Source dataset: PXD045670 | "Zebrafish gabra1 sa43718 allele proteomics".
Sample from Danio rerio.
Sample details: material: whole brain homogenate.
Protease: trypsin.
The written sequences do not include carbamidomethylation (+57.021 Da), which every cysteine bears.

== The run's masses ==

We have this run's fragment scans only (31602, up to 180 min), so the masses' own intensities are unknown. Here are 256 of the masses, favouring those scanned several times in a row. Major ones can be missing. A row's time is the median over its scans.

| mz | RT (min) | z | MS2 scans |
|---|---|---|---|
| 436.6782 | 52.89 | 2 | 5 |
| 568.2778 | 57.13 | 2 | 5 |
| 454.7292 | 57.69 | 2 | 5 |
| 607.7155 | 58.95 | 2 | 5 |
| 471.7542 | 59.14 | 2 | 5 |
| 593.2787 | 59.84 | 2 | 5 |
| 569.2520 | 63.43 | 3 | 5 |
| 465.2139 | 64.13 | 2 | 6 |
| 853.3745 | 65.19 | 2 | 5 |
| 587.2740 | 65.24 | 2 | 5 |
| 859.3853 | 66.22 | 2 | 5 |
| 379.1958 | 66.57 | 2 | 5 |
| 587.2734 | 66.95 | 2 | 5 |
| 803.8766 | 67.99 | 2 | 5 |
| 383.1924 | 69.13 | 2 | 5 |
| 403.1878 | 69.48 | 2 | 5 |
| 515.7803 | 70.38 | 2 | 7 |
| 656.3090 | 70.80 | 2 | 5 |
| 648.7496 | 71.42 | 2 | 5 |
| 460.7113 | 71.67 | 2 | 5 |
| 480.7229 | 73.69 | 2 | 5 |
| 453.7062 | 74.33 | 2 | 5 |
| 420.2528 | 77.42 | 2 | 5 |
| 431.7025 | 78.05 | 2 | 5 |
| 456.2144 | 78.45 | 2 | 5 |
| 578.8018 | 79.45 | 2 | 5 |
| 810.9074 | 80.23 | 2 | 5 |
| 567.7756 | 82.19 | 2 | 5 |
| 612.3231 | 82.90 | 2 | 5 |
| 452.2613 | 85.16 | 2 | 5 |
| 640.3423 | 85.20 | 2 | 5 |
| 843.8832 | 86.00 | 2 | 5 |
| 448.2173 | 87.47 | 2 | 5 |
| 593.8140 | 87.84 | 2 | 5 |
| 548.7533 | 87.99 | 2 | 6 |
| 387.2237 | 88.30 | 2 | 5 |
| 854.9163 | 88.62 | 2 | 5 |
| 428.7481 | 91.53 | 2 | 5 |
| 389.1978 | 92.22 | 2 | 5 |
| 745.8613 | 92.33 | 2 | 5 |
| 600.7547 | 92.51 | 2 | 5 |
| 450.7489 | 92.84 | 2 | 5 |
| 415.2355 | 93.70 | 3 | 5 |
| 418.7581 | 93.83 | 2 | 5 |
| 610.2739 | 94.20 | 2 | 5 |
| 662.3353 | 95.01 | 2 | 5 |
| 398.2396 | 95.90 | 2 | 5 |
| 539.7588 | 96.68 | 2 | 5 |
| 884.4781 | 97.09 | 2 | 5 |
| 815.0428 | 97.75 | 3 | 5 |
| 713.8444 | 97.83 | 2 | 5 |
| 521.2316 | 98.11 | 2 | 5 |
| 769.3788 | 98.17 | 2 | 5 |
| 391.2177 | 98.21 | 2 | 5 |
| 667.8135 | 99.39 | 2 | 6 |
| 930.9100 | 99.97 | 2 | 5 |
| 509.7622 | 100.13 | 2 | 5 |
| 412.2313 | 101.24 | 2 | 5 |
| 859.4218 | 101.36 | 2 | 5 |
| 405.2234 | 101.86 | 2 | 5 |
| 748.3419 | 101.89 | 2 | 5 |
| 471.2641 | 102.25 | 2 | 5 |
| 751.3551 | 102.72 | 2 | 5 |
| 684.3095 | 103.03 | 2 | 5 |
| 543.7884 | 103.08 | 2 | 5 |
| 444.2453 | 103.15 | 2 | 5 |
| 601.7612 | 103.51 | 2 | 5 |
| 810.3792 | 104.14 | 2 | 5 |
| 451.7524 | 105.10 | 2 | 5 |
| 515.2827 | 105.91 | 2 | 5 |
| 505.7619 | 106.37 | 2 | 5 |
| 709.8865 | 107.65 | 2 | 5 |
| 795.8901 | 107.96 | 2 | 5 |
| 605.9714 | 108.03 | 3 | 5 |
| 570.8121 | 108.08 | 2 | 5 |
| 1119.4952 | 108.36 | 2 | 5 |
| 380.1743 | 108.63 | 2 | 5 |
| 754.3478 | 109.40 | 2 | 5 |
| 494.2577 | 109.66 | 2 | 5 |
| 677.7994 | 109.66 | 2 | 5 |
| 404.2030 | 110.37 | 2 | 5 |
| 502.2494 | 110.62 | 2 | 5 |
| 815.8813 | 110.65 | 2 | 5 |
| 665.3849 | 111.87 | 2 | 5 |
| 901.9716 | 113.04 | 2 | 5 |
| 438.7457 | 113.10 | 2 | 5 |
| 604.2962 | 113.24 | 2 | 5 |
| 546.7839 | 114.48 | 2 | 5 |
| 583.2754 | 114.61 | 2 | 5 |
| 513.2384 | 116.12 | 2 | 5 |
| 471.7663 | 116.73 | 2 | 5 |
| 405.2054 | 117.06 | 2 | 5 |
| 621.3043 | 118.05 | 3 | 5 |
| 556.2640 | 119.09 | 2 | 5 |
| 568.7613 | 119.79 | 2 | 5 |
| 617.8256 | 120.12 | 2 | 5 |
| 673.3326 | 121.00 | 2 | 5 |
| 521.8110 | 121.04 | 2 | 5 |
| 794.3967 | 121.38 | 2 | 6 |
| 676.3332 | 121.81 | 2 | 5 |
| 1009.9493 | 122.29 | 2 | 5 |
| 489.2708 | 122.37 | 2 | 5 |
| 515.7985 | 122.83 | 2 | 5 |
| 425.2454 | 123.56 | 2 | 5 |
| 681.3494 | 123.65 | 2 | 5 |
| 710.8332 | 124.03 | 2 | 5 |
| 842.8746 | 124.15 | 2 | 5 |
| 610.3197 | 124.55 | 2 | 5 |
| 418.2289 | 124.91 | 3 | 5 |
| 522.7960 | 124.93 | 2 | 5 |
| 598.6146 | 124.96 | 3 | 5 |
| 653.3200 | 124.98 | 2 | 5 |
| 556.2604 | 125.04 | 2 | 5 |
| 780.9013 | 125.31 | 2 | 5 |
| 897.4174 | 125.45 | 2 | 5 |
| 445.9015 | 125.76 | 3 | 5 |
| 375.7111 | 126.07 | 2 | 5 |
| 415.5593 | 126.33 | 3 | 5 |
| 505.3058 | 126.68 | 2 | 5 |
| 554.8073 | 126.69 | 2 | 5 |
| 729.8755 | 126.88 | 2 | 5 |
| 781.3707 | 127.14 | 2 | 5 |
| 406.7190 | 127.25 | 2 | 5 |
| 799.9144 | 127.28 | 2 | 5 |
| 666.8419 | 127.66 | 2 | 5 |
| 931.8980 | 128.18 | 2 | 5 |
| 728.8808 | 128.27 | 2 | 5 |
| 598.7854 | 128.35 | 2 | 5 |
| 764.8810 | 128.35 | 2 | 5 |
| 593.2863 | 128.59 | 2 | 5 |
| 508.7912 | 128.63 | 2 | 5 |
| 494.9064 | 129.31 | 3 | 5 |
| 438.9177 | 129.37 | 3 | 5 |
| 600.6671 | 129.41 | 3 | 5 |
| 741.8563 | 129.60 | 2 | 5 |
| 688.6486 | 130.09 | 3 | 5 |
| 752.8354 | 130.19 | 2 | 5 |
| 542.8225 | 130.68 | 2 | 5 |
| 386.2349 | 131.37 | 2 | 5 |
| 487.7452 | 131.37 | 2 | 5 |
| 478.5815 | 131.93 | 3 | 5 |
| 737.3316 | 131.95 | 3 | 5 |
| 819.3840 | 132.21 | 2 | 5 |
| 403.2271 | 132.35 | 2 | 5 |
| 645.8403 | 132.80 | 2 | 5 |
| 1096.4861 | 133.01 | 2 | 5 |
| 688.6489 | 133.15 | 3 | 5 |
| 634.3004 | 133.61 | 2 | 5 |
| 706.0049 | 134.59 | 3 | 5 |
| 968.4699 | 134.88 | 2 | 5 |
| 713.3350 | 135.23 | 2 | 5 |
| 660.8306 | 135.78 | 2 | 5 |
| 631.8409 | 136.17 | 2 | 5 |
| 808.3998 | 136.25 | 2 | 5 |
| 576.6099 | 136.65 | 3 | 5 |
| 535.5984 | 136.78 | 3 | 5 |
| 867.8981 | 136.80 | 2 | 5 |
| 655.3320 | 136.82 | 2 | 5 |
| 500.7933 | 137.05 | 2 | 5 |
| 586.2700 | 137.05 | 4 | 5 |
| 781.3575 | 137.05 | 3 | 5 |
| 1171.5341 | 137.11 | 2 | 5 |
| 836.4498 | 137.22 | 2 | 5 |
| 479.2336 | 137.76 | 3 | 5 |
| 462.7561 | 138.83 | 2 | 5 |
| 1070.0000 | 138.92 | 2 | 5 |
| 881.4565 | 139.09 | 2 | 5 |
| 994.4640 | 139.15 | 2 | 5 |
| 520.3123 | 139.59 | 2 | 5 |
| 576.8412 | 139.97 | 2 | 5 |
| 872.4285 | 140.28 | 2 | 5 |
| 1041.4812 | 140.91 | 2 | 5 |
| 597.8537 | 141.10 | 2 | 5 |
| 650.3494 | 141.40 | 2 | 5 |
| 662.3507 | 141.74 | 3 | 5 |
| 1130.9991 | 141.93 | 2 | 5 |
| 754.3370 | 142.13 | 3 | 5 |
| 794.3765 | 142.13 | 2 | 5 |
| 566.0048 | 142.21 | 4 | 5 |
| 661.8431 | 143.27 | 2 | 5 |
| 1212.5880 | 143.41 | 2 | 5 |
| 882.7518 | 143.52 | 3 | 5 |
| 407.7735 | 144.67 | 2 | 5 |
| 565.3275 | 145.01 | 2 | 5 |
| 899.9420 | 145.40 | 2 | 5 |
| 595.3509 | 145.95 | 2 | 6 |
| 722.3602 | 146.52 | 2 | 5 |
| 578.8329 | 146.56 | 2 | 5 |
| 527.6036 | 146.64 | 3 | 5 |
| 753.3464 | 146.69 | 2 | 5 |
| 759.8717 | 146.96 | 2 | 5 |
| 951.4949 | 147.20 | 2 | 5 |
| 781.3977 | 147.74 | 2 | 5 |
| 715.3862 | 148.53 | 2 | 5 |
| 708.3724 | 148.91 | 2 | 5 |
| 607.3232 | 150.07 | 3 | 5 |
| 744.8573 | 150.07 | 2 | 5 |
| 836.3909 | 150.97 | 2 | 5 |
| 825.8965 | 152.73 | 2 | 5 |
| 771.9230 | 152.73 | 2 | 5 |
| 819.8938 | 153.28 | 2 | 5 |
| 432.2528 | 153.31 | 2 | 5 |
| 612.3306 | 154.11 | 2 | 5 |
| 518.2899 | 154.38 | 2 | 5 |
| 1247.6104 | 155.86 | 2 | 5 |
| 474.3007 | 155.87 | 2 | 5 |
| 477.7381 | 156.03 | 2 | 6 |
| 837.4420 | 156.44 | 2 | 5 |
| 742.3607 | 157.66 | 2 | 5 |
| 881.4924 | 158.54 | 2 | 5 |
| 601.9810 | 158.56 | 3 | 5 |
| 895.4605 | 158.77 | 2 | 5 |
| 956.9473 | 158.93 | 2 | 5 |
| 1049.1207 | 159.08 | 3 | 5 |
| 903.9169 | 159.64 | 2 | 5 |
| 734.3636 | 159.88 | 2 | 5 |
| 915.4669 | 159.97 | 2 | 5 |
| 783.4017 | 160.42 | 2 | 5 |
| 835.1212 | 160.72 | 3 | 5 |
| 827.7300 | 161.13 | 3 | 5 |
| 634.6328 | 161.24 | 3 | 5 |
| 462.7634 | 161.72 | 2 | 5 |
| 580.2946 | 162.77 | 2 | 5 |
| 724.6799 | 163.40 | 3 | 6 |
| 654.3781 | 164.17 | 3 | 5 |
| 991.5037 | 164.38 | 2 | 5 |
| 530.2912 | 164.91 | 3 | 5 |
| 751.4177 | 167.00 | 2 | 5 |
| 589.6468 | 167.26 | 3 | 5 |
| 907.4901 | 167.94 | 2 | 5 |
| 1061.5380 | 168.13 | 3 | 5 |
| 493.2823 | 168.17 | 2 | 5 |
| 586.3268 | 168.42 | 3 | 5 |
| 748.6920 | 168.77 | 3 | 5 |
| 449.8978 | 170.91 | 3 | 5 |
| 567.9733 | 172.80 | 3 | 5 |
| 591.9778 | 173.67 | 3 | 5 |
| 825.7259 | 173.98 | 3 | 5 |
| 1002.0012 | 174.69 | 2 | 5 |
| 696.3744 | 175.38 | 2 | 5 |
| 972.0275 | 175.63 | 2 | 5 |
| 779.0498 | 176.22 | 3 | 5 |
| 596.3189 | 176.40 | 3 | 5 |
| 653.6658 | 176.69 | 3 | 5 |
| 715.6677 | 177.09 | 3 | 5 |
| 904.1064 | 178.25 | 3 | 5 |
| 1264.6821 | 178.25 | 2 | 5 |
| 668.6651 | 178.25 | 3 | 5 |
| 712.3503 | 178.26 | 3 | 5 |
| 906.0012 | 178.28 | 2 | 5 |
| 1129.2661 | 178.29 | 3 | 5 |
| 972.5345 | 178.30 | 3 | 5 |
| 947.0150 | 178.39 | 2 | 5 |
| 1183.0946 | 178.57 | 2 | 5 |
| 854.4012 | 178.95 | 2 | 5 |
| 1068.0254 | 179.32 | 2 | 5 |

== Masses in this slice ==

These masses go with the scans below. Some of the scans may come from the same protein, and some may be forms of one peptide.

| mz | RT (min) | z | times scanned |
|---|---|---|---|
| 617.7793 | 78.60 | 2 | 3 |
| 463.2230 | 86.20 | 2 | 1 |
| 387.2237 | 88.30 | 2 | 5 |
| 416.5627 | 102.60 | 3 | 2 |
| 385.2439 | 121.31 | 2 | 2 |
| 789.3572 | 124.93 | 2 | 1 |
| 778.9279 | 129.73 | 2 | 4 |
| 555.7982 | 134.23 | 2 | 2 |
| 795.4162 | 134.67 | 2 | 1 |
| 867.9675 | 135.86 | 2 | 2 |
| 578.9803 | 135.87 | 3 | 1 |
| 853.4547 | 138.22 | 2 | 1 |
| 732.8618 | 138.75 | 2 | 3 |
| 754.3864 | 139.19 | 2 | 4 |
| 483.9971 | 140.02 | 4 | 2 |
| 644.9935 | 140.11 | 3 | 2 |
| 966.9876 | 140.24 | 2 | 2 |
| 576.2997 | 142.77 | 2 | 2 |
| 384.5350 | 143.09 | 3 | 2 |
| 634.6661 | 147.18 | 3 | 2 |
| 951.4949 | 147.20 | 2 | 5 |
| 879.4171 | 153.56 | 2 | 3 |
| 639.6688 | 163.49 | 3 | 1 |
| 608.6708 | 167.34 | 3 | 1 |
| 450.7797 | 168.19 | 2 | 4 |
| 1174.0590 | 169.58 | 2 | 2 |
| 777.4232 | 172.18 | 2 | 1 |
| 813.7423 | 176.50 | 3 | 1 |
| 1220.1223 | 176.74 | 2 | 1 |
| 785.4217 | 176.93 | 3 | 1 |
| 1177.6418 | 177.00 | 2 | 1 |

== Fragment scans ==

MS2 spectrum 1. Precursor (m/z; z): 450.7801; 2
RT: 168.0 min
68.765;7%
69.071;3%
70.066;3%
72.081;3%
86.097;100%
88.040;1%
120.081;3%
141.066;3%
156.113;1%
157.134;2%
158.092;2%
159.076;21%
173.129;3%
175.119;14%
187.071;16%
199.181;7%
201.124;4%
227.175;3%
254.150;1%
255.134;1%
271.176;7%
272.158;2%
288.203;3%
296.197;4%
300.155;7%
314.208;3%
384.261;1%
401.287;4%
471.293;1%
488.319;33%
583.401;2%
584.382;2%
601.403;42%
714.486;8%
Peak annotations: y1 (175.12), y2 (288.20), y3 (401.29), y4 (488.32), y5 (601.40), y6 (714.49), b2 (187.07), b3 (300.16), y1-NH3 (158.09), y2-NH3 (271.18), y3-NH3 (384.26), y4-NH3 (471.29), y5-NH3 (584.38), a1 (88.04), a2 (159.08), a3 (272.16), internal LS-CO (173.13), internal IL-CO (199.18), internal LS (201.12), internal IL (227.18), internal ILS-H2O (296.20), internal ILS (314.21), Imm-L/I (86.10)
Match: DAILSILR
Conf.: 99%
Lower-ranked matches: n/a

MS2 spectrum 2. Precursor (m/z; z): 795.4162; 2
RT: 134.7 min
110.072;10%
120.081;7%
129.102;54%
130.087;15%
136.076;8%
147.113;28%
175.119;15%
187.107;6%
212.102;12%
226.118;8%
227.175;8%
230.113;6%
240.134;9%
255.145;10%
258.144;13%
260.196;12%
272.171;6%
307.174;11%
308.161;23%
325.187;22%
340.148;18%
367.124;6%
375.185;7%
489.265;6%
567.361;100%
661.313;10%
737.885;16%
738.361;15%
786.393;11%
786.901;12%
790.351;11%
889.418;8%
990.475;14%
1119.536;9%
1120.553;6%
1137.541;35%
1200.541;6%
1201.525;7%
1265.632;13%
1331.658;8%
Peak annotations: y1 (147.11), y2 (260.20), y4 (489.27), y6 (661.31), y7 (790.35), y8 (889.42), y9 (990.48), y10 (1137.54), y11 (1265.63), b2 (212.10), b3 (325.19), y1-H2O (129.10), y1-NH3 (130.09), y10-H2O (1119.54), b3-H2O (307.17), b3-NH3 (308.16), precursor-NH3++ (786.90), Imm-F (120.08)
Match: NPLKFTVEGDNDIK
Conf.: 99%
Lower-ranked matches: n/a

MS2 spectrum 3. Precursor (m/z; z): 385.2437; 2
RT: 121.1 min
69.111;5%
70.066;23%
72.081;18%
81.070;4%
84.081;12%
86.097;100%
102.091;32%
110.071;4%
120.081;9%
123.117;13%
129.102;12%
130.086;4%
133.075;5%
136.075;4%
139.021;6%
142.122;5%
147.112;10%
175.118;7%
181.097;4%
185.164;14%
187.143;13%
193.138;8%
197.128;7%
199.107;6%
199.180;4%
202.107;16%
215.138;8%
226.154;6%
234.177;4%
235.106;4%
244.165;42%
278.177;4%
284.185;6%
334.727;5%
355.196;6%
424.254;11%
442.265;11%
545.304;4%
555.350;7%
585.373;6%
Peak annotations: y1 (147.11), y2 (244.17), y4 (442.27), y5 (555.35), y5++ (278.18), b2 (215.14), y1-H2O (129.10), y1-NH3 (130.09), y2-H2O (226.15), y4-H2O (424.25), b2-H2O (197.13), a2 (187.14), internal PT-H2O (181.10), internal PT (199.11), Imm-P (70.07), Imm-K-NH3 (84.08), Imm-L/I (86.10)
Match: LTIPTPK
Conf.: 75%
Lower-ranked matches: n/a

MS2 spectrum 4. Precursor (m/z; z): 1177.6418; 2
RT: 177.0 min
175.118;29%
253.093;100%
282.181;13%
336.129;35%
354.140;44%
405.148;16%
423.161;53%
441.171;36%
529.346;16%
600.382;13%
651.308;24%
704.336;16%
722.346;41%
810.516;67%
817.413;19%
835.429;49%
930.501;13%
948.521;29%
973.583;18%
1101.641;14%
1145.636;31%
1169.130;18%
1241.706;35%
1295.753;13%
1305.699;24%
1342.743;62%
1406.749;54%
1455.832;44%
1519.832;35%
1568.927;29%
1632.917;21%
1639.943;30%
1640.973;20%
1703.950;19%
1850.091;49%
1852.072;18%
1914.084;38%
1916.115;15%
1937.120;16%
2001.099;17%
Peak annotations: y1 (175.12), y4 (529.35), y5 (600.38), y7 (810.52), y8 (973.58), y9 (1101.64), y11 (1305.70), y12 (1406.75), y13 (1519.83), y14 (1632.92), y15 (1703.95), y17 (1914.08), y18 (2001.10), b2 (253.09), b3 (354.14), b4 (441.17), b6 (651.31), b7 (722.35), b8 (835.43), b9 (948.52), y11-CH4SO (1241.71), y12-CH4SO (1342.74), y13-CH4SO (1455.83), y15-CH4SO (1639.94), y17-CH4SO (1850.09), y18-CH4SO (1937.12), b3-H2O (336.13), b4-H2O (423.16), b7-H2O (704.34), b8-H2O (817.41), b9-H2O (930.50), precursor-CH4SO++ (1145.64), internal PLA (282.18)
Match: DHTSPLALITGM[+15.9949]QYPLAQLIR
Conf.: 90%
Lower-ranked matches: n/a

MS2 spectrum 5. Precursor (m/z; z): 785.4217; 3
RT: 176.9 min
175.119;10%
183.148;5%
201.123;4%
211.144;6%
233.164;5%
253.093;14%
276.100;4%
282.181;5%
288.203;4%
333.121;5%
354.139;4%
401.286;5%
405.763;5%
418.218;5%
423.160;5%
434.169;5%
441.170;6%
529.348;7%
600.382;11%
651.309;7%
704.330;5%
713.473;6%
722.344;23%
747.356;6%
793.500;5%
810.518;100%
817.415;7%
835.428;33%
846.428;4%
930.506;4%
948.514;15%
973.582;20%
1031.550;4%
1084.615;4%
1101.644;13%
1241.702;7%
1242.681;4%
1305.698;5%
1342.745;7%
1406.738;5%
The same neutral mass as scan 4, in a different charge state and at about the same time. Recurring here: that scan's y1, y4, y5, y7, y8, y9, y11 and y12.
Peak annotations: y1 (175.12), y2 (288.20), y3 (401.29), y4 (529.35), y5 (600.38), y6 (713.47), y7 (810.52), y7++ (405.76), y8 (973.58), y9 (1101.64), y11 (1305.70), y12 (1406.74), b2 (253.09), b3 (354.14), b4 (441.17), b6 (651.31), b7 (722.34), b8 (835.43), b8++ (418.22), b9 (948.51), y9-NH3 (1084.62), y11-CH4SO (1241.70), y12-CH4SO (1342.75), b4-H2O (423.16), b7-H2O (704.33), b8-H2O (817.42), b9-H2O (930.51), b10-H2O (1031.55), internal PL-CO (183.15), internal PL (211.14), internal M[+15.9949]Q (276.10), internal PLA (282.18), internal GM[+15.9949]Q (333.12), internal TGM[+15.9949]Q (434.17)
Match: DHTSPLALITGM[+15.9949]QYPLAQLIR
Conf.: 99%
Lower-ranked matches: n/a

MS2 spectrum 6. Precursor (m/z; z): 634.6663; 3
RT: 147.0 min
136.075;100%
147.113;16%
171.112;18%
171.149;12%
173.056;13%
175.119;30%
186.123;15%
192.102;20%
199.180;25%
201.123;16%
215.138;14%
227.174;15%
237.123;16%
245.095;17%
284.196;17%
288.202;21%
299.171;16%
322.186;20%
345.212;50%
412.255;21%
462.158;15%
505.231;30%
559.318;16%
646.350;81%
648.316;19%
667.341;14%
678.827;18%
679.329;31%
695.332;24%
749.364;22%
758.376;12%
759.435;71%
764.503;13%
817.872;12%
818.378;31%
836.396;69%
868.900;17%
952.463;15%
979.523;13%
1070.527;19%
Peak annotations: y1 (147.11), y3 (345.21), y6 (648.32), y7 (749.36), y8 (836.40), b2 (227.17), b4 (412.26), a2 (199.18), internal LNA (299.17)
Match: ILNALQGNEISTSTDPTK
Conf.: 90%
Lower-ranked matches: n/a

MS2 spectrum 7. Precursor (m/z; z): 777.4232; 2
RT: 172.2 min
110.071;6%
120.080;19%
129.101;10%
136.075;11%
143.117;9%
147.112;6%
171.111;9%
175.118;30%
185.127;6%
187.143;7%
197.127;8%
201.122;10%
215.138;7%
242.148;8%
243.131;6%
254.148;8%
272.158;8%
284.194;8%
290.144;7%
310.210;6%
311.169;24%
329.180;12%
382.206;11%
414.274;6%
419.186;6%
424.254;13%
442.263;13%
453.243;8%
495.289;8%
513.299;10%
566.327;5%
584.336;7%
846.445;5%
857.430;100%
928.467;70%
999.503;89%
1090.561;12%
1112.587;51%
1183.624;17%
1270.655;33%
Peak annotations: y1 (175.12), y2 (290.14), y3 (419.19), y7 (857.43), y8 (928.47), y9 (999.50), y10 (1112.59), y11 (1183.62), y12 (1270.66), b2 (171.11), b3 (284.19), b5 (442.26), b5-H2O (424.25), a2 (143.12), internal AL (185.13), internal PV (197.13), internal IS (201.12), internal LE-CO (215.14), internal LE (243.13), internal ISA-H2O (254.15), internal ISA (272.16), internal PVL (310.21)
Match: GLISALAAPVLEEDR
Conf.: 90%
Lower-ranked matches: n/a

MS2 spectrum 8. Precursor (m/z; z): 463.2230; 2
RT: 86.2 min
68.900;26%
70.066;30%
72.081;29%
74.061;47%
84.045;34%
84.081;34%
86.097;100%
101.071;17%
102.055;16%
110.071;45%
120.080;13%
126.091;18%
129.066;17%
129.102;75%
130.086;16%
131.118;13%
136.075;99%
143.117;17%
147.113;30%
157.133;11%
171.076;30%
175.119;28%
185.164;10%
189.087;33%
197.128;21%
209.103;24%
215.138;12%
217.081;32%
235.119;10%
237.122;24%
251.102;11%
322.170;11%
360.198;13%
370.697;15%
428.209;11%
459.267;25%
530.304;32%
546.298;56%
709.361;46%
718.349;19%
Peak annotations: y1 (175.12), y3 (360.20), y4 (459.27), y5 (546.30), y6 (709.36), b2 (217.08), a1 (74.06), a2 (189.09), Imm-V (72.08), Imm-Y (136.08)
Match: TDYSVNAR
Conf.: 99%
Lower-ranked matches: n/a

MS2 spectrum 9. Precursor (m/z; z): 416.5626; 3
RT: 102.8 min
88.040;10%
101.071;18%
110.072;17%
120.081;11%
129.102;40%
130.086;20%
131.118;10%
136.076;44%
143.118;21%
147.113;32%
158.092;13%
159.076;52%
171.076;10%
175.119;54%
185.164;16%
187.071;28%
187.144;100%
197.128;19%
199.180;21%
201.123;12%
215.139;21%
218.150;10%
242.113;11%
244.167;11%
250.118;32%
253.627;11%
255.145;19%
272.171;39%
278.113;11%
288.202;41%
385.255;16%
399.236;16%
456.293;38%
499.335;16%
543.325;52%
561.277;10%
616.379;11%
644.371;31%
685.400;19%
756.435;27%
Peak annotations: y1 (175.12), y2 (272.17), y4 (499.34), y6 (685.40), y7 (756.44), b2 (215.14), y1-NH3 (158.09), y2-NH3 (255.15), b2-H2O (197.13), a2 (187.14), Imm-D (88.04), Imm-Y (136.08)
Match: TINYAADKVPR
Conf.: 99%
Lower-ranked matches: n/a

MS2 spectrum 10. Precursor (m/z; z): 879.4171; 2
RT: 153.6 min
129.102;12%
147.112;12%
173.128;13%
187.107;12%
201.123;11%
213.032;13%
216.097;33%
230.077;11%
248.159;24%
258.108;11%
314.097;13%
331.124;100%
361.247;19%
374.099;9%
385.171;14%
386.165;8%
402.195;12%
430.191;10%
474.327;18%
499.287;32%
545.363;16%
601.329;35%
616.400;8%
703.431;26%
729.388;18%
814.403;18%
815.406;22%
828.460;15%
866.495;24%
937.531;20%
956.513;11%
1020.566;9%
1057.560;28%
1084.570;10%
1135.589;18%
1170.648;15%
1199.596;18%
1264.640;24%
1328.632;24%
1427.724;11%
Peak annotations: y1 (147.11), y2 (248.16), y3 (361.25), y4 (474.33), y5 (545.36), y6 (616.40), y7 (703.43), y8 (866.50), y9 (937.53), y10 (1084.57), y11 (1199.60), y12 (1328.63), b2 (216.10), b3 (331.12), b4 (430.19), y1-H2O (129.10), y10-CH4SO (1020.57), y11-CH4SO (1135.59), y12-CH4SO (1264.64), b3-NH3 (314.10), a4 (402.20), internal ND (230.08)
Match: TNDVEDM[+15.9949]AYSAALLTK
Conf.: 99%
Lower-ranked matches: n/a

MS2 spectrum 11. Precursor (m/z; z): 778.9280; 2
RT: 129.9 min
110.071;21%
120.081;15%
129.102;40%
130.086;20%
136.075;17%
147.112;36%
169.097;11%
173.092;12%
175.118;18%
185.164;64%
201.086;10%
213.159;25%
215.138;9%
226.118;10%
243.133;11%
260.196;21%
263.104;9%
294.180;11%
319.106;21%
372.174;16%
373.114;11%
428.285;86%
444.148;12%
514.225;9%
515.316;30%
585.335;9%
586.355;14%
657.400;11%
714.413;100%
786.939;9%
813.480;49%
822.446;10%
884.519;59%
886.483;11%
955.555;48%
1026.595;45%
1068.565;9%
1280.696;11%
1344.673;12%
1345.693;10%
Peak annotations: y1 (147.11), y2 (260.20), y4 (428.29), y5 (515.32), y6 (586.36), y8 (714.41), y9 (813.48), y10 (884.52), y11 (955.56), y12 (1026.60), b2 (213.16), y1-H2O (129.10), y1-NH3 (130.09), y15-CH4SO (1280.70), a2 (185.16), internal PA (169.10), internal GNM[+15.9949] (319.11)
Match: VIGNM[+15.9949]AAAVGAASPALK
Conf.: 99%
Lower-ranked matches: n/a

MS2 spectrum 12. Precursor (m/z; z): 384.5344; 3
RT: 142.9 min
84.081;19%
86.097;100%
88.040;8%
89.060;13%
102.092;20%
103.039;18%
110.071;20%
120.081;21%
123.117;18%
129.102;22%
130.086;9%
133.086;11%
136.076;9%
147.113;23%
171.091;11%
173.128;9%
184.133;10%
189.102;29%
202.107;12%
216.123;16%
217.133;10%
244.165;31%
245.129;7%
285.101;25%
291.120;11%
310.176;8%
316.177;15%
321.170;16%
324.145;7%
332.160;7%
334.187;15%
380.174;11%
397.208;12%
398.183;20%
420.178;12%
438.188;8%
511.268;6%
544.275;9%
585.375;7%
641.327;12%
Peak annotations: y1 (147.11), y2 (310.18), y3 (397.21), y4 (544.28), y5 (641.33), y5++ (321.17), b2 (285.10), b3 (398.18), b4 (511.27), y1-H2O (129.10), y1-NH3 (130.09), b3-CH4SO (334.19), b3-H2O (380.17), internal PF-CO (217.13), internal PF (245.13), internal PFS (332.16), Imm-K-NH3 (84.08), Imm-L/I (86.10), Imm-H (110.07), Imm-F (120.08), Imm-Y (136.08)
Match: HM[+15.9949]LLPFSYK
Conf.: 99%
Lower-ranked matches: n/a

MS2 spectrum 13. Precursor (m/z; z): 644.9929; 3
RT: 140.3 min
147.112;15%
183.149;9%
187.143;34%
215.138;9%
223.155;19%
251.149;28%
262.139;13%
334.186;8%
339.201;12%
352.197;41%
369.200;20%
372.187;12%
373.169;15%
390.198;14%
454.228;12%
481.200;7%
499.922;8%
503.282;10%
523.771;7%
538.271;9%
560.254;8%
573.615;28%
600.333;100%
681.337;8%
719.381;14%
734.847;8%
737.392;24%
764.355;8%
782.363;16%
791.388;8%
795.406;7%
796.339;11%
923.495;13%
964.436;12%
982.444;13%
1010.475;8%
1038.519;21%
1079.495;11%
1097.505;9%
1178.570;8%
Peak annotations: y1 (147.11), y2 (262.14), y3 (390.20), y4 (503.28), y5 (600.33), y6 (737.39), y6++ (369.20), y8 (923.50), y9 (1038.52), y13++ (734.85), y14++ (791.39), y15+++ (573.62), b2 (215.14), b3 (352.20), b7 (782.36), b9 (1010.48), b10 (1097.51), y3-H2O (372.19), y3-NH3 (373.17), y6-H2O (719.38), b3-H2O (334.19), b7-H2O (764.36), b10-H2O (1079.50), b11-H2O (1178.57), a2 (187.14), internal LH-CO (223.16), internal LH (251.15), internal PIQ (339.20), internal PIQD (454.23), internal HLDD (481.20)
Match: TLHLDDSIDSVHPIQDK
Conf.: 99%
Lower-ranked matches: n/a

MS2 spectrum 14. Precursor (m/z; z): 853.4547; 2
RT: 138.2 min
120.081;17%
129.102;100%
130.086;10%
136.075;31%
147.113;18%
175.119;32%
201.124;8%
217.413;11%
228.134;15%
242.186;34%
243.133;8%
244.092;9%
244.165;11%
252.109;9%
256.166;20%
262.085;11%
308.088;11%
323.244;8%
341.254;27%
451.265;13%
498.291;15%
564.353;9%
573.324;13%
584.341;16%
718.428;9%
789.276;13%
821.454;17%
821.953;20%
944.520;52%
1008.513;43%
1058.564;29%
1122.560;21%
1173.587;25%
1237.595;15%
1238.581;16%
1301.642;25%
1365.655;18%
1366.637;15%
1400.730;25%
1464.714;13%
Peak annotations: y1 (175.12), y3 (451.27), y4 (564.35), y8 (1008.51), y9 (1122.56), y10 (1237.60), y11 (1365.66), y12 (1464.71), b2 (242.19), b3 (341.25), b5 (584.34), y6-CH4SO (718.43), y8-CH4SO (944.52), y9-CH4SO (1058.56), y10-CH4SO (1173.59), y11-CH4SO (1301.64), b3-H2O (323.24), precursor-CH4SO++ (821.45), Imm-Y (136.08), precursor-CH4SO++ M+1 (821.95)
Match: LKVQDNPEAM[+15.9949]IYLR
Conf.: 99%
Lower-ranked matches: n/a

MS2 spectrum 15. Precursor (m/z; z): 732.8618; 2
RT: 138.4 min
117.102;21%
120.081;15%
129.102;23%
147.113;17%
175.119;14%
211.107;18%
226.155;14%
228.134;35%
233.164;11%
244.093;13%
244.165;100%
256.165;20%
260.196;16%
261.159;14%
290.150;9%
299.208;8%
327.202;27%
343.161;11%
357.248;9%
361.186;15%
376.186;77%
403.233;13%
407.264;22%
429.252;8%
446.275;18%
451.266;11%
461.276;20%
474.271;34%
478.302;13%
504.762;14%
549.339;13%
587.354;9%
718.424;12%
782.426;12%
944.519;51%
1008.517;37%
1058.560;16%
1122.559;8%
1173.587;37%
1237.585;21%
Compared with scan 14, the neutral mass is about 241.19 Da lighter. Recurring here: that scan's y1, y3, y8, y9 and y10. Shifted by that mass: scan 14's b5 to 343.16 (b3 here).
Peak annotations: y1 (175.12), y3 (451.27), y6 (782.43), y8 (1008.52), y8++ (504.76), y9 (1122.56), y10 (1237.59), b2 (228.13), b3 (343.16), y6-CH4SO (718.42), y8-CH4SO (944.52), y9-CH4SO (1058.56), y10-CH4SO (1173.59), b2-NH3 (211.11)
Match: VQDNPEAM[+15.9949]IYLR
Conf.: 99%
Lower-ranked matches: n/a

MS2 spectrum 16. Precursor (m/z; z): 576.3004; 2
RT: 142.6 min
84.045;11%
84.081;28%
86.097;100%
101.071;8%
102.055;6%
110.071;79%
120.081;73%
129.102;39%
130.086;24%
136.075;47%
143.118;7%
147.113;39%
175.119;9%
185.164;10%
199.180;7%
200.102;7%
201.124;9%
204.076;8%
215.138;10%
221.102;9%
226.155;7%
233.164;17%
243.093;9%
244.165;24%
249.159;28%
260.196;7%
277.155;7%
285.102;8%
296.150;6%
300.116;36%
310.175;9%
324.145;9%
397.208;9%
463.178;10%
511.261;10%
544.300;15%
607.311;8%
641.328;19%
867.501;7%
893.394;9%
The same neutral mass as scan 12, at another charge and at about the same time. Recurring here: that scan's b2, b4, y1, y2, y3 and y5.
Peak annotations: y1 (147.11), y2 (310.18), y3 (397.21), y5 (641.33), y7 (867.50), b2 (285.10), b4 (511.26), y1-H2O (129.10), y1-NH3 (130.09), b2-CH4SO (221.10), precursor-CH4SO++ (544.30), Imm-K-NH3 (84.08), Imm-L/I (86.10), Imm-H (110.07), Imm-F (120.08), Imm-Y (136.08)
Match: HM[+15.9949]LLPFSYK
Conf.: 99%
Lower-ranked matches: n/a

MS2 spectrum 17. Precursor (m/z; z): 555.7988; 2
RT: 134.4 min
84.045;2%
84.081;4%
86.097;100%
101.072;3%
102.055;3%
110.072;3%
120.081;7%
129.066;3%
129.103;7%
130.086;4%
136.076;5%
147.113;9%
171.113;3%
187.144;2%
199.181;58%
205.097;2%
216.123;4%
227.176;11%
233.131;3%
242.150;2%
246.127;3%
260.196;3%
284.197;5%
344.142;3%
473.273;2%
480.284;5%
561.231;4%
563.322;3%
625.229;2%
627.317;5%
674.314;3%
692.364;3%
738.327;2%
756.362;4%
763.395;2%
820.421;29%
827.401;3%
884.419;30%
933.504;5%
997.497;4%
Peak annotations: y1 (147.11), y2 (260.20), y4 (480.28), y5 (627.32), y6 (756.36), y7 (827.40), y8 (884.42), y9 (997.50), b2 (227.18), b3 (284.20), y1-H2O (129.10), y1-NH3 (130.09), y5-CH4SO (563.32), y6-CH4SO (692.36), y7-CH4SO (763.40), y8-CH4SO (820.42), y9-CH4SO (933.50), a2 (199.18), internal GA-CO (101.07), internal GA (129.07), internal LG (171.11), internal LGA (242.15), Imm-E-H2O (84.05), Imm-K-NH3 (84.08), Imm-L/I (86.10), Imm-E (102.06), Imm-Y (136.08)
Match: LLGAEM[+15.9949]GYLK
Conf.: 99%
Lower-ranked matches: n/a

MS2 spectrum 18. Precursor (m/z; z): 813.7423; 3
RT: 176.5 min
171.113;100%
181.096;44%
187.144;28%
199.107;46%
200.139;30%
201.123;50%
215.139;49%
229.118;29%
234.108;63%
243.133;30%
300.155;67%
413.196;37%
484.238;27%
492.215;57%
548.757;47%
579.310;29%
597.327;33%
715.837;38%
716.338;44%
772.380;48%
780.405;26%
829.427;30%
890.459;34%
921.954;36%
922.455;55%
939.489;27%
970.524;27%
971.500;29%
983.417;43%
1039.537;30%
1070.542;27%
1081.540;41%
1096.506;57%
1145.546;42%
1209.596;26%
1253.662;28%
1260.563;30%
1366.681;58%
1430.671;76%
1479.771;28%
Peak annotations: y9 (1145.55), y10 (1260.56), y12 (1430.67), y12++ (715.84), y13++ (772.38), y16++ (921.95), y17++ (971.50), y19++ (1070.54), b2 (171.11), b3 (300.16), b6 (597.33), y9-CH4SO (1081.54), y12-CH4SO (1366.68), y17-CH4SO++ (939.49), b6-H2O (579.31), internal PTVDA (484.24), y12++ M+1 (716.34), y16++ M+1 (922.46)
Match: GLEPTVDALIGIDGFFRDTM[+15.9949]QK
Conf.: 90%
Lower-ranked matches: n/a

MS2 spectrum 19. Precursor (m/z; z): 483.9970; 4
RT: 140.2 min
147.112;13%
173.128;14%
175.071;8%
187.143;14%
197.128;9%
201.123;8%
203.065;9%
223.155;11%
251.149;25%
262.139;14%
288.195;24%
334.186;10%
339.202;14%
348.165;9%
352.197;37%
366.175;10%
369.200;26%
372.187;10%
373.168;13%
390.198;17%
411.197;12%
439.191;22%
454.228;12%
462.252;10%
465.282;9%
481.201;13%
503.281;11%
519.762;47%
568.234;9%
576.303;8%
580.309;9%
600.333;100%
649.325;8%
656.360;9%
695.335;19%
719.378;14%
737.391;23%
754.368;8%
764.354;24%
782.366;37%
Same neutral mass as scan 13, at another charge and at about the same time. The peaks in common include that scan's b7, y1, y2, y3, y4, y5, y6 and y6++.
Peak annotations: y1 (147.11), y2 (262.14), y3 (390.20), y4 (503.28), y5 (600.33), y6 (737.39), y6++ (369.20), y8++ (462.25), y9++ (519.76), y10++ (576.30), b3 (352.20), b4 (465.28), b5 (580.31), b6 (695.34), b7 (782.37), y3-H2O (372.19), y3-NH3 (373.17), y6-H2O (719.38), b2-H2O (197.13), b3-H2O (334.19), b7-H2O (764.35), a2 (187.14), a7 (754.37), internal SI-CO (173.13), internal DS-CO (175.07), internal SI (201.12), internal DS (203.07), internal LH-CO (223.16), internal LH (251.15), internal PIQ (339.20), internal HLD (366.18), internal DSVH (439.19), internal PIQD (454.23), internal HLDD (481.20)
Match: TLHLDDSIDSVHPIQDK
Conf.: 99%
Lower-ranked matches: n/a

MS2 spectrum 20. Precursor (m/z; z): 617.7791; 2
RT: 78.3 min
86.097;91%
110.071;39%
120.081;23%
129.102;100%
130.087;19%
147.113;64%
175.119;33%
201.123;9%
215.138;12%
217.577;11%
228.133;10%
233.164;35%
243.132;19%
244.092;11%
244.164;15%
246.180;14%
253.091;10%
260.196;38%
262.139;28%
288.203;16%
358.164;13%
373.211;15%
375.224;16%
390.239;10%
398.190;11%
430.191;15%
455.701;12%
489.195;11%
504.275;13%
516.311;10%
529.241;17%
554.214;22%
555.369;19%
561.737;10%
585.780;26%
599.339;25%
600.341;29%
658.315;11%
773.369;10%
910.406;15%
Peak annotations: y1 (147.11), y7++ (430.19), y1-H2O (129.10), y1-NH3 (130.09), y6-CH4SO (658.32), y7-CH4SO++ (398.19), y8-CH4SO (910.41), a2 (233.16), precursor-CH4SO++ (585.78), Imm-L/I (86.10), Imm-H (110.07), Imm-F (120.08)
Match: IFDHNEANM[+15.9949]K
Conf.: 60%
Lower-ranked matches: n/a

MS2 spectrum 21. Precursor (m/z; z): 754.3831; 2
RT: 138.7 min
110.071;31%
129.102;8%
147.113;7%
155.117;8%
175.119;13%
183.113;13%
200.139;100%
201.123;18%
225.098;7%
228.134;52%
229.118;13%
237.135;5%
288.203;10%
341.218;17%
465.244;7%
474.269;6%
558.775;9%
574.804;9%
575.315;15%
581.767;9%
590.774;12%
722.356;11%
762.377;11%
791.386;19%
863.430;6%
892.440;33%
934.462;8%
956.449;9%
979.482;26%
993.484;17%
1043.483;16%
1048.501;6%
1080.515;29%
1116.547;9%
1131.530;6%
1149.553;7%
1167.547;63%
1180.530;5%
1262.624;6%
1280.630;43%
Peak annotations: y1 (175.12), y2 (288.20), y4 (474.27), y5 (575.32), y7 (791.39), y8 (892.44), y9 (993.48), y10 (1080.52), y11 (1167.55), y12 (1280.63), b2 (228.13), b3 (341.22), y12-H2O (1262.62), a2 (200.14), internal LS-H2O (183.11), internal LS (201.12)
Match: NILSSTTSETGELR
Conf.: 99%
Lower-ranked matches: n/a

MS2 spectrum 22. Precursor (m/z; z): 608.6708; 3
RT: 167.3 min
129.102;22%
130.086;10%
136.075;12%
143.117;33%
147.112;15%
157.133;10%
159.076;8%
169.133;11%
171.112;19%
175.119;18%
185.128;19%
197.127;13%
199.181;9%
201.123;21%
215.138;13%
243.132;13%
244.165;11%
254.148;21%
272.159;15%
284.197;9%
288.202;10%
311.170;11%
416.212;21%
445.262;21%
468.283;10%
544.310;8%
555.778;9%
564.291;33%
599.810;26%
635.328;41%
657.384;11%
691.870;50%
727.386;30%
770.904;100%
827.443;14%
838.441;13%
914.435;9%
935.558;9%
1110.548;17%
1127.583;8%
Relative to scan 7, this peptide measures about 270.16 Da heavier. Shared peaks include that scan's b2, b3 and y1. Moved by the same mass: that scan's y7 to 1127.58 (y9 here).
Peak annotations: y1 (175.12), y3 (445.26), y9 (1127.58), y9++ (564.29), y10++ (599.81), y11++ (635.33), y12++ (691.87), y13++ (727.39), y14++ (770.90), y15++ (827.44), b2 (171.11), b3 (284.20), y7-NH3 (914.44), y9-NH3 (1110.55), y9-NH3++ (555.78), a2 (143.12), internal AL-CO (157.13), internal SA (159.08), internal PV-CO (169.13), internal AL (185.13), internal PV (197.13), internal IS (201.12), internal LE-CO (215.14), internal LE (243.13), internal ISA-H2O (254.15), internal ISA (272.16)
Match: GLISALAAPVLEEDRNR
Conf.: 99%
Lower-ranked matches: n/a

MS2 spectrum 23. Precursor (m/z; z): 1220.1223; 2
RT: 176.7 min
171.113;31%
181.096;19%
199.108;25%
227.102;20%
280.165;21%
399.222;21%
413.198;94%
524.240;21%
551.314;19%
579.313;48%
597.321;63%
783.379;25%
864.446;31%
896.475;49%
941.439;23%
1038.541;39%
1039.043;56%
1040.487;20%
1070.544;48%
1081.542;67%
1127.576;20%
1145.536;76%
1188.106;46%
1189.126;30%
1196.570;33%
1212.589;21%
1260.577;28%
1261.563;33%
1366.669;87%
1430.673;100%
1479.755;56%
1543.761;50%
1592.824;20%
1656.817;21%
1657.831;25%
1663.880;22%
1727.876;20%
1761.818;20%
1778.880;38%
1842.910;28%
Same neutral mass as scan 18, in a different charge state and at about the same time. Shared peaks include scan 18's b2, b6, y9, y10, y12 and y19++.
Peak annotations: y7 (941.44), y9 (1145.54), y10 (1260.58), y12 (1430.67), y13 (1543.76), y14 (1656.82), y15 (1727.88), y15++ (864.45), y16 (1842.91), y19++ (1070.54), b2 (171.11), b6 (597.32), b8 (783.38), b9 (896.48), y9-CH4SO (1081.54), y10-CH4SO (1196.57), y12-CH4SO (1366.67), y13-CH4SO (1479.76), y15-CH4SO (1663.88), y19-CH4SO++ (1038.54), b6-H2O (579.31), internal PT-H2O (181.10), internal PT (199.11), internal EP (227.10), internal VDAL (399.22), y19-CH4SO++ M+1 (1039.04), y14 M+1 (1657.83)
Match: GLEPTVDALIGIDGFFRDTM[+15.9949]QK
Conf.: 90%
Lower-ranked matches: n/a

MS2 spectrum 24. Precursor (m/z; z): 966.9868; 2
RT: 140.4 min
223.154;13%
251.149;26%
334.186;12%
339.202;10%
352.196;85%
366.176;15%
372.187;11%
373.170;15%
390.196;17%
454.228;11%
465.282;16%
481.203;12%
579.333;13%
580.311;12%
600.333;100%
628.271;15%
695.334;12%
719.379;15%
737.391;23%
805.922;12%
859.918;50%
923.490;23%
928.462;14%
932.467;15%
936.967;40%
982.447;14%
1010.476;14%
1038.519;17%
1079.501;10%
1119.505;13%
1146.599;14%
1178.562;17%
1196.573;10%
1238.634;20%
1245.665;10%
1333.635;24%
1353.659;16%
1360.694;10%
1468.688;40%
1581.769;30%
The same neutral mass as scan 19, in a different charge state and at about the same time. Shared peaks include that scan's b3, b4, b5, b6, y3, y5 and y6.
Peak annotations: y3 (390.20), y5 (600.33), y6 (737.39), y8 (923.49), y9 (1038.52), y11 (1238.63), y12 (1353.66), y13 (1468.69), y14 (1581.77), y15++ (859.92), b3 (352.20), b4 (465.28), b5 (580.31), b6 (695.33), b9 (1010.48), b11 (1196.57), b12 (1333.64), y3-H2O (372.19), y3-NH3 (373.17), y6-H2O (719.38), b3-H2O (334.19), b10-H2O (1079.50), b11-H2O (1178.56), internal LH-CO (223.15), internal LH (251.15), internal PIQ (339.20), internal HLD (366.18), internal PIQD (454.23), internal HLDD (481.20)
Match: TLHLDDSIDSVHPIQDK
Conf.: 99%
Lower-ranked matches: n/a

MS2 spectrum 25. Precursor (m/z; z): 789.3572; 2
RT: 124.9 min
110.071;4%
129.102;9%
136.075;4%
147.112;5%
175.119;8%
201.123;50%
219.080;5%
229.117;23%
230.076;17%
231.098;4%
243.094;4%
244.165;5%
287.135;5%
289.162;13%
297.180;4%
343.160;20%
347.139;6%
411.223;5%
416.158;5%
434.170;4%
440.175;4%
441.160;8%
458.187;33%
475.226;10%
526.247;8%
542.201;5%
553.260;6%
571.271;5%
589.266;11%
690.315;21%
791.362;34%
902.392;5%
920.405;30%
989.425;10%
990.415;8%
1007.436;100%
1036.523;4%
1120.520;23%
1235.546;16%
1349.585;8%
Peak annotations: y1 (175.12), y2 (289.16), y4 (475.23), y5 (589.27), y6 (690.32), y7 (791.36), y8 (920.41), y9 (1007.44), y10 (1120.52), y11 (1235.55), y12 (1349.59), b2 (229.12), b3 (343.16), b4 (458.19), b5 (571.27), y8-H2O (902.39), y9-NH3 (990.42), b4-H2O (440.18), b4-NH3 (441.16), b5-H2O (553.26), a2 (201.12), internal ND (230.08), internal ET (231.10)
Match: DLNDLSETTNGENR
Conf.: 99%
Lower-ranked matches: n/a

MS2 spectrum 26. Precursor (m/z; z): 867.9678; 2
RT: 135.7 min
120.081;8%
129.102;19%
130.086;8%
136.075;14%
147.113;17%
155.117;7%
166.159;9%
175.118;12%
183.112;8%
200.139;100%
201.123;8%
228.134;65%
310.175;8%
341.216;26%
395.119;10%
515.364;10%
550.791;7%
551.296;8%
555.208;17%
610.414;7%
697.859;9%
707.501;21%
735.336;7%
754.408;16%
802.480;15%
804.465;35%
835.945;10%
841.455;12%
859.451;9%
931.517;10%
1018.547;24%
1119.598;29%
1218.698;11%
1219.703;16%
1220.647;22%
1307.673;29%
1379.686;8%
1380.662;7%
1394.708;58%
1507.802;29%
Against scan 21, the neutral mass is about 227.17 Da heavier. The peaks in common include scan 21's b2 and b3. Shifted by that mass: scan 21's y2 to 515.36 (y4 here), y5 to 802.48 (y7 here), y7 to 1018.55 (y9 here), y8 to 1119.60 (y10 here), y9 to 1220.65 (y11 here).
Peak annotations: y1 (147.11), y4 (515.36), y7 (802.48), y8 (931.52), y9 (1018.55), y10 (1119.60), y11 (1220.65), y12 (1307.67), y13 (1394.71), y13++ (697.86), y14 (1507.80), y14++ (754.41), b2 (228.13), b3 (341.22), y1-H2O (129.10), y1-NH3 (130.09), y10-H2O++ (551.30), a2 (200.14), precursor-NH3++ (859.45), internal LS-H2O (183.11), internal LS (201.12)
Match: NILSSTTSETGELRVK
Conf.: 99%
Lower-ranked matches: n/a

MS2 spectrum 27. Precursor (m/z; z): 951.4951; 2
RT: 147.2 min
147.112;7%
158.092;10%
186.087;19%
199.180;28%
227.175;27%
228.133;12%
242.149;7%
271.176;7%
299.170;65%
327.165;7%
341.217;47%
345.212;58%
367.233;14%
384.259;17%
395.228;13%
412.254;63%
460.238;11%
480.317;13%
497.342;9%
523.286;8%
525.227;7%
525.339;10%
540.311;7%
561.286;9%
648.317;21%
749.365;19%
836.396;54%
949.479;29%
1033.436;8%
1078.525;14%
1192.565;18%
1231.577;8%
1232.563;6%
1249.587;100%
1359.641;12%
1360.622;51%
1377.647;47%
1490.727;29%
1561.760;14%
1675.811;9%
Same neutral mass as scan 6, in a different charge state and at about the same time. Recurring here: scan 6's b2, b4, y1, y3, y6, y7 and y8.
Peak annotations: y1 (147.11), y3 (345.21), y4 (460.24), y5 (561.29), y6 (648.32), y7 (749.37), y8 (836.40), y9 (949.48), y10 (1078.53), y11 (1192.57), y12 (1249.59), y13 (1377.65), y14 (1490.73), y15 (1561.76), y16 (1675.81), b2 (227.18), b3 (341.22), b4 (412.25), b5 (525.34), y12-H2O (1231.58), y12-NH3 (1232.56), y13-H2O (1359.64), y13-NH3 (1360.62), b4-NH3 (395.23), a2 (199.18), a4 (384.26), a5 (497.34), internal NA-CO (158.09), internal NA (186.09), internal LN (228.13), internal LQ (242.15), internal LNA (299.17)
Match: ILNALQGNEISTSTDPTK
Conf.: 99%
Lower-ranked matches: n/a

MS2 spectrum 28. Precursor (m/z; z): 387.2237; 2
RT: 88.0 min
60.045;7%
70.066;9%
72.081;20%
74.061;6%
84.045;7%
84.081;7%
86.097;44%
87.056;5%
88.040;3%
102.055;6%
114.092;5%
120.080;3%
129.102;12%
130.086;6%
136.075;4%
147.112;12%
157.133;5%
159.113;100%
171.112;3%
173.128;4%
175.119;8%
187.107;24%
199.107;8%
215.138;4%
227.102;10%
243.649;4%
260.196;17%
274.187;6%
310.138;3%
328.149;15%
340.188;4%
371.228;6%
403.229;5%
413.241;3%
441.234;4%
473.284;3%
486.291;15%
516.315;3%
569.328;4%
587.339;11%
Peak annotations: y1 (147.11), y2 (260.20), y4 (486.29), y4++ (243.65), y5 (587.34), b2 (187.11), y1-H2O (129.10), y1-NH3 (130.09), y3-H2O (371.23), y5-H2O (569.33), a1 (60.05), a2 (159.11), internal TP-CO (171.11), internal TP (199.11), internal PE (227.10), internal TPE-H2O (310.14), internal TPE (328.15), internal PEI (340.19), internal TPEI (441.23), Imm-P (70.07), Imm-V (72.08), Imm-T (74.06), Imm-E-H2O (84.05), Imm-K-NH3 (84.08), Imm-L/I (86.10), Imm-E (102.06)
Match: SVTPEIK
Conf.: 95%
Lower-ranked matches: n/a

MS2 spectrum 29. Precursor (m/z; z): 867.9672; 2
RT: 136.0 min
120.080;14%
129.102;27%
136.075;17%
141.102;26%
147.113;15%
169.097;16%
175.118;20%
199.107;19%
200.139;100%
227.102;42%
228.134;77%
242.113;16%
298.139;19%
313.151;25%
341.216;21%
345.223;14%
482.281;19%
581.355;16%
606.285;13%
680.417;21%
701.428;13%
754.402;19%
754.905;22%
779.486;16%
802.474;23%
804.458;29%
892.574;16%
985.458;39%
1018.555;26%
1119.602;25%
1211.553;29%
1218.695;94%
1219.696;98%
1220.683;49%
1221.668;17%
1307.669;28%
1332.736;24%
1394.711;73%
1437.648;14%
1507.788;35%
The same precursor as scan 26 and at about the same time. Shared peaks include scan 26's y1, y7, y9, y10, y12, y13, y14 and y14++.
Peak annotations: y1 (147.11), y6 (701.43), y7 (802.47), y9 (1018.56), y10 (1119.60), y12 (1307.67), y13 (1394.71), y14 (1507.79), y14++ (754.40), b2 (228.13), b3 (341.22), y1-H2O (129.10), a2 (200.14), y14++ M+1 (754.91)
Match: NILSSTTSETGELRVK
Conf.: 99%
Lower-ranked matches: n/a
Probable second peptide in the scan: APEPEPEPFDNTTYK [z=2] - b2 (169.10), b3 (298.14), y8 (985.46), y10 (1211.55), y12 (1437.65)

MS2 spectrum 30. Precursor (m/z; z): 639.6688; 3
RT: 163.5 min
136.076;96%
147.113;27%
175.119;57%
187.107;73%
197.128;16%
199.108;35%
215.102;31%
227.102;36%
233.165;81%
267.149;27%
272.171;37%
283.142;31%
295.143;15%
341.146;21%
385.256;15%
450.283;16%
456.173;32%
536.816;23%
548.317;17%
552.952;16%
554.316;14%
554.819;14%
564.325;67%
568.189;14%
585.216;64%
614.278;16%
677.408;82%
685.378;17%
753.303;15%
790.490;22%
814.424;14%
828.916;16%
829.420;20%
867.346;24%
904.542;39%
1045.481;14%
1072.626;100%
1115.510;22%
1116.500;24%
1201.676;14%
Peak annotations: y1 (175.12), y3 (450.28), y4 (564.33), y5 (677.41), y6 (790.49), y7 (904.54), y9 (1072.63), y9++ (536.82), y10 (1201.68), y14++ (828.92), y14+++ (552.95), a2 (233.17), internal PAN (283.14), internal PEN (341.15), internal PEND (456.17), internal PENDE (585.22), y14++ M+1 (829.42)
Match: LFPENDEPANILNFKR
Conf.: 99%
Lower-ranked matches: n/a

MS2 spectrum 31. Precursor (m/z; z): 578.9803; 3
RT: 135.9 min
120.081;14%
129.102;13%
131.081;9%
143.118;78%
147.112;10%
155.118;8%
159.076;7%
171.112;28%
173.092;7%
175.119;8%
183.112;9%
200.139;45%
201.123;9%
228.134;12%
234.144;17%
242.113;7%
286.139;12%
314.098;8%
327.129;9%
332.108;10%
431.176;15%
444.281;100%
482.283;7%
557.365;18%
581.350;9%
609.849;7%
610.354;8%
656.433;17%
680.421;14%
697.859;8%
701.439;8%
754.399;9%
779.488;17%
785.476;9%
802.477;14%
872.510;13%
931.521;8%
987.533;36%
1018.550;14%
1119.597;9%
The same neutral mass as scan 29, in a different charge state and at about the same time. The peaks in common include scan 29's b2, y1, y7, y9, y10 and y14++.
Peak annotations: y1 (147.11), y7 (802.48), y8 (931.52), y9 (1018.55), y10 (1119.60), y13++ (697.86), y14++ (754.40), b2 (228.13), y1-H2O (129.10), a2 (200.14)
Match: NILSSTTSETGELRVK
Conf.: 99%
Lower-ranked matches: n/a

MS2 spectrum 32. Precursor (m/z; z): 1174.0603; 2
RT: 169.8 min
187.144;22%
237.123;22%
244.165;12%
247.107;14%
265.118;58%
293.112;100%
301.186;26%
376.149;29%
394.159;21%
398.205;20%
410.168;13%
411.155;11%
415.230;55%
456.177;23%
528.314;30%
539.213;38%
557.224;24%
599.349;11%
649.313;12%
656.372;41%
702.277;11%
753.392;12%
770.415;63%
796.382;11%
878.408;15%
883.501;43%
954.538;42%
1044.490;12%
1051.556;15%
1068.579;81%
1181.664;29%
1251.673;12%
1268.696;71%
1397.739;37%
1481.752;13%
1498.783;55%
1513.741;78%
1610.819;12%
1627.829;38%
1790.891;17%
Peak annotations: y2 (244.17), y3 (301.19), y4 (415.23), y5 (528.31), y6 (599.35), y7 (656.37), y8 (770.42), y9 (883.50), y10 (954.54), y11 (1068.58), y12 (1181.66), y13 (1268.70), y14 (1397.74), y15 (1498.78), y16 (1627.83), y17 (1790.89), b2 (293.11), b3 (456.18), b4 (557.22), y4-NH3 (398.21), y8-NH3 (753.39), y11-NH3 (1051.56), y13-NH3 (1251.67), y15-NH3 (1481.75), b4-H2O (539.21), b5-H2O (702.28), a2 (265.12), internal EYT-H2O (376.15), internal EYT (394.16)
Match: YEYTYETESLNALNGAINGPK
Conf.: 99%
Lower-ranked matches: n/a

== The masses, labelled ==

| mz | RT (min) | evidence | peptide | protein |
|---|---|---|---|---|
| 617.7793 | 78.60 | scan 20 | IFDHNEANM[+15.9949]K (uncertain) | apobb.1, if the peptide is right |
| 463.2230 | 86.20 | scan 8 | TDYSVNAR | apobb.1 |
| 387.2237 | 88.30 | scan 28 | SVTPEIK | apobb.1 |
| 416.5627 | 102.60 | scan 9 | TINYAADKVPR | apobb.1 |
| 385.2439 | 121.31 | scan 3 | LTIPTPK (uncertain) | apobb.1, if the peptide is right |
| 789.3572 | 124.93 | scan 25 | DLNDLSETTNGENR | apobb.1 |
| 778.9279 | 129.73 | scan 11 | VIGNM[+15.9949]AAAVGAASPALK | apobb.1 |
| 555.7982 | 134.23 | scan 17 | LLGAEM[+15.9949]GYLK | apobb.1 |
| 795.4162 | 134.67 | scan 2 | NPLKFTVEGDNDIK | apobb.1 |
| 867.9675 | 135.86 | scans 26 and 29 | NILSSTTSETGELRVK | apobb.1 |
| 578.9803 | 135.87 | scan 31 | NILSSTTSETGELRVK | apobb.1 |
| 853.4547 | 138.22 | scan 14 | LKVQDNPEAM[+15.9949]IYLR | apobb.1 |
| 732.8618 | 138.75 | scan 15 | VQDNPEAM[+15.9949]IYLR | apobb.1 |
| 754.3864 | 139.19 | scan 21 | NILSSTTSETGELR | apobb.1 |
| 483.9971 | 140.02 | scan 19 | TLHLDDSIDSVHPIQDK | apobb.1 |
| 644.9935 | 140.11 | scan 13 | TLHLDDSIDSVHPIQDK | apobb.1 |
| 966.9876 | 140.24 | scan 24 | TLHLDDSIDSVHPIQDK | apobb.1 |
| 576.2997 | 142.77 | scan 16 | HM[+15.9949]LLPFSYK | apobb.1 |
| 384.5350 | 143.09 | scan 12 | HM[+15.9949]LLPFSYK | apobb.1 |
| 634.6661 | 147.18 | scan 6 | ILNALQGNEISTSTDPTK | apobb.1 |
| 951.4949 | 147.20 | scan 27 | ILNALQGNEISTSTDPTK | apobb.1 |
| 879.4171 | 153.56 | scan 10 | TNDVEDM[+15.9949]AYSAALLTK | apobb.1 |
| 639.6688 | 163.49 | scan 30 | LFPENDEPANILNFKR | apobb.1 |
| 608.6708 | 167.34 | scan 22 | GLISALAAPVLEEDRNR | apobb.1 |
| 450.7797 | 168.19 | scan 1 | DAILSILR | apobb.1 |
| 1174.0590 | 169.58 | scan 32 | YEYTYETESLNALNGAINGPK | apobb.1 |
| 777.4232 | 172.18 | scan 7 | GLISALAAPVLEEDR | apobb.1 |
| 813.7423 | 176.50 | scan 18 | GLEPTVDALIGIDGFFRDTM[+15.9949]QK | apobb.1 |
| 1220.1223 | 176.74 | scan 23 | GLEPTVDALIGIDGFFRDTM[+15.9949]QK | apobb.1 |
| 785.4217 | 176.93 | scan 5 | DHTSPLALITGM[+15.9949]QYPLAQLIR | apobb.1 |
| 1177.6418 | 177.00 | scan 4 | DHTSPLALITGM[+15.9949]QYPLAQLIR | apobb.1 |

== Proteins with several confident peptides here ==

- Scans 1, 2, 4, 5, 6, 7, 8, 9, 10, 11, 12, 13, 14, 15, 16, 17, 18, 19, 21, 22, 23, 24, 25, 26, 27, 28, 29, 30, 31 and 32: 22 peptides of Apolipoprotein Bb, tandem duplicate 1 isoform X1 (apobb.1, A0A8M2B7H0). These scans cover residues 38-58, 112-158, 169-176, 200-220, 245-253, 288-326, 440-446, 472-488, 580-613, 663-695 and 735-774 of its 3739 residues. Scans 3 and 20 may belong here too.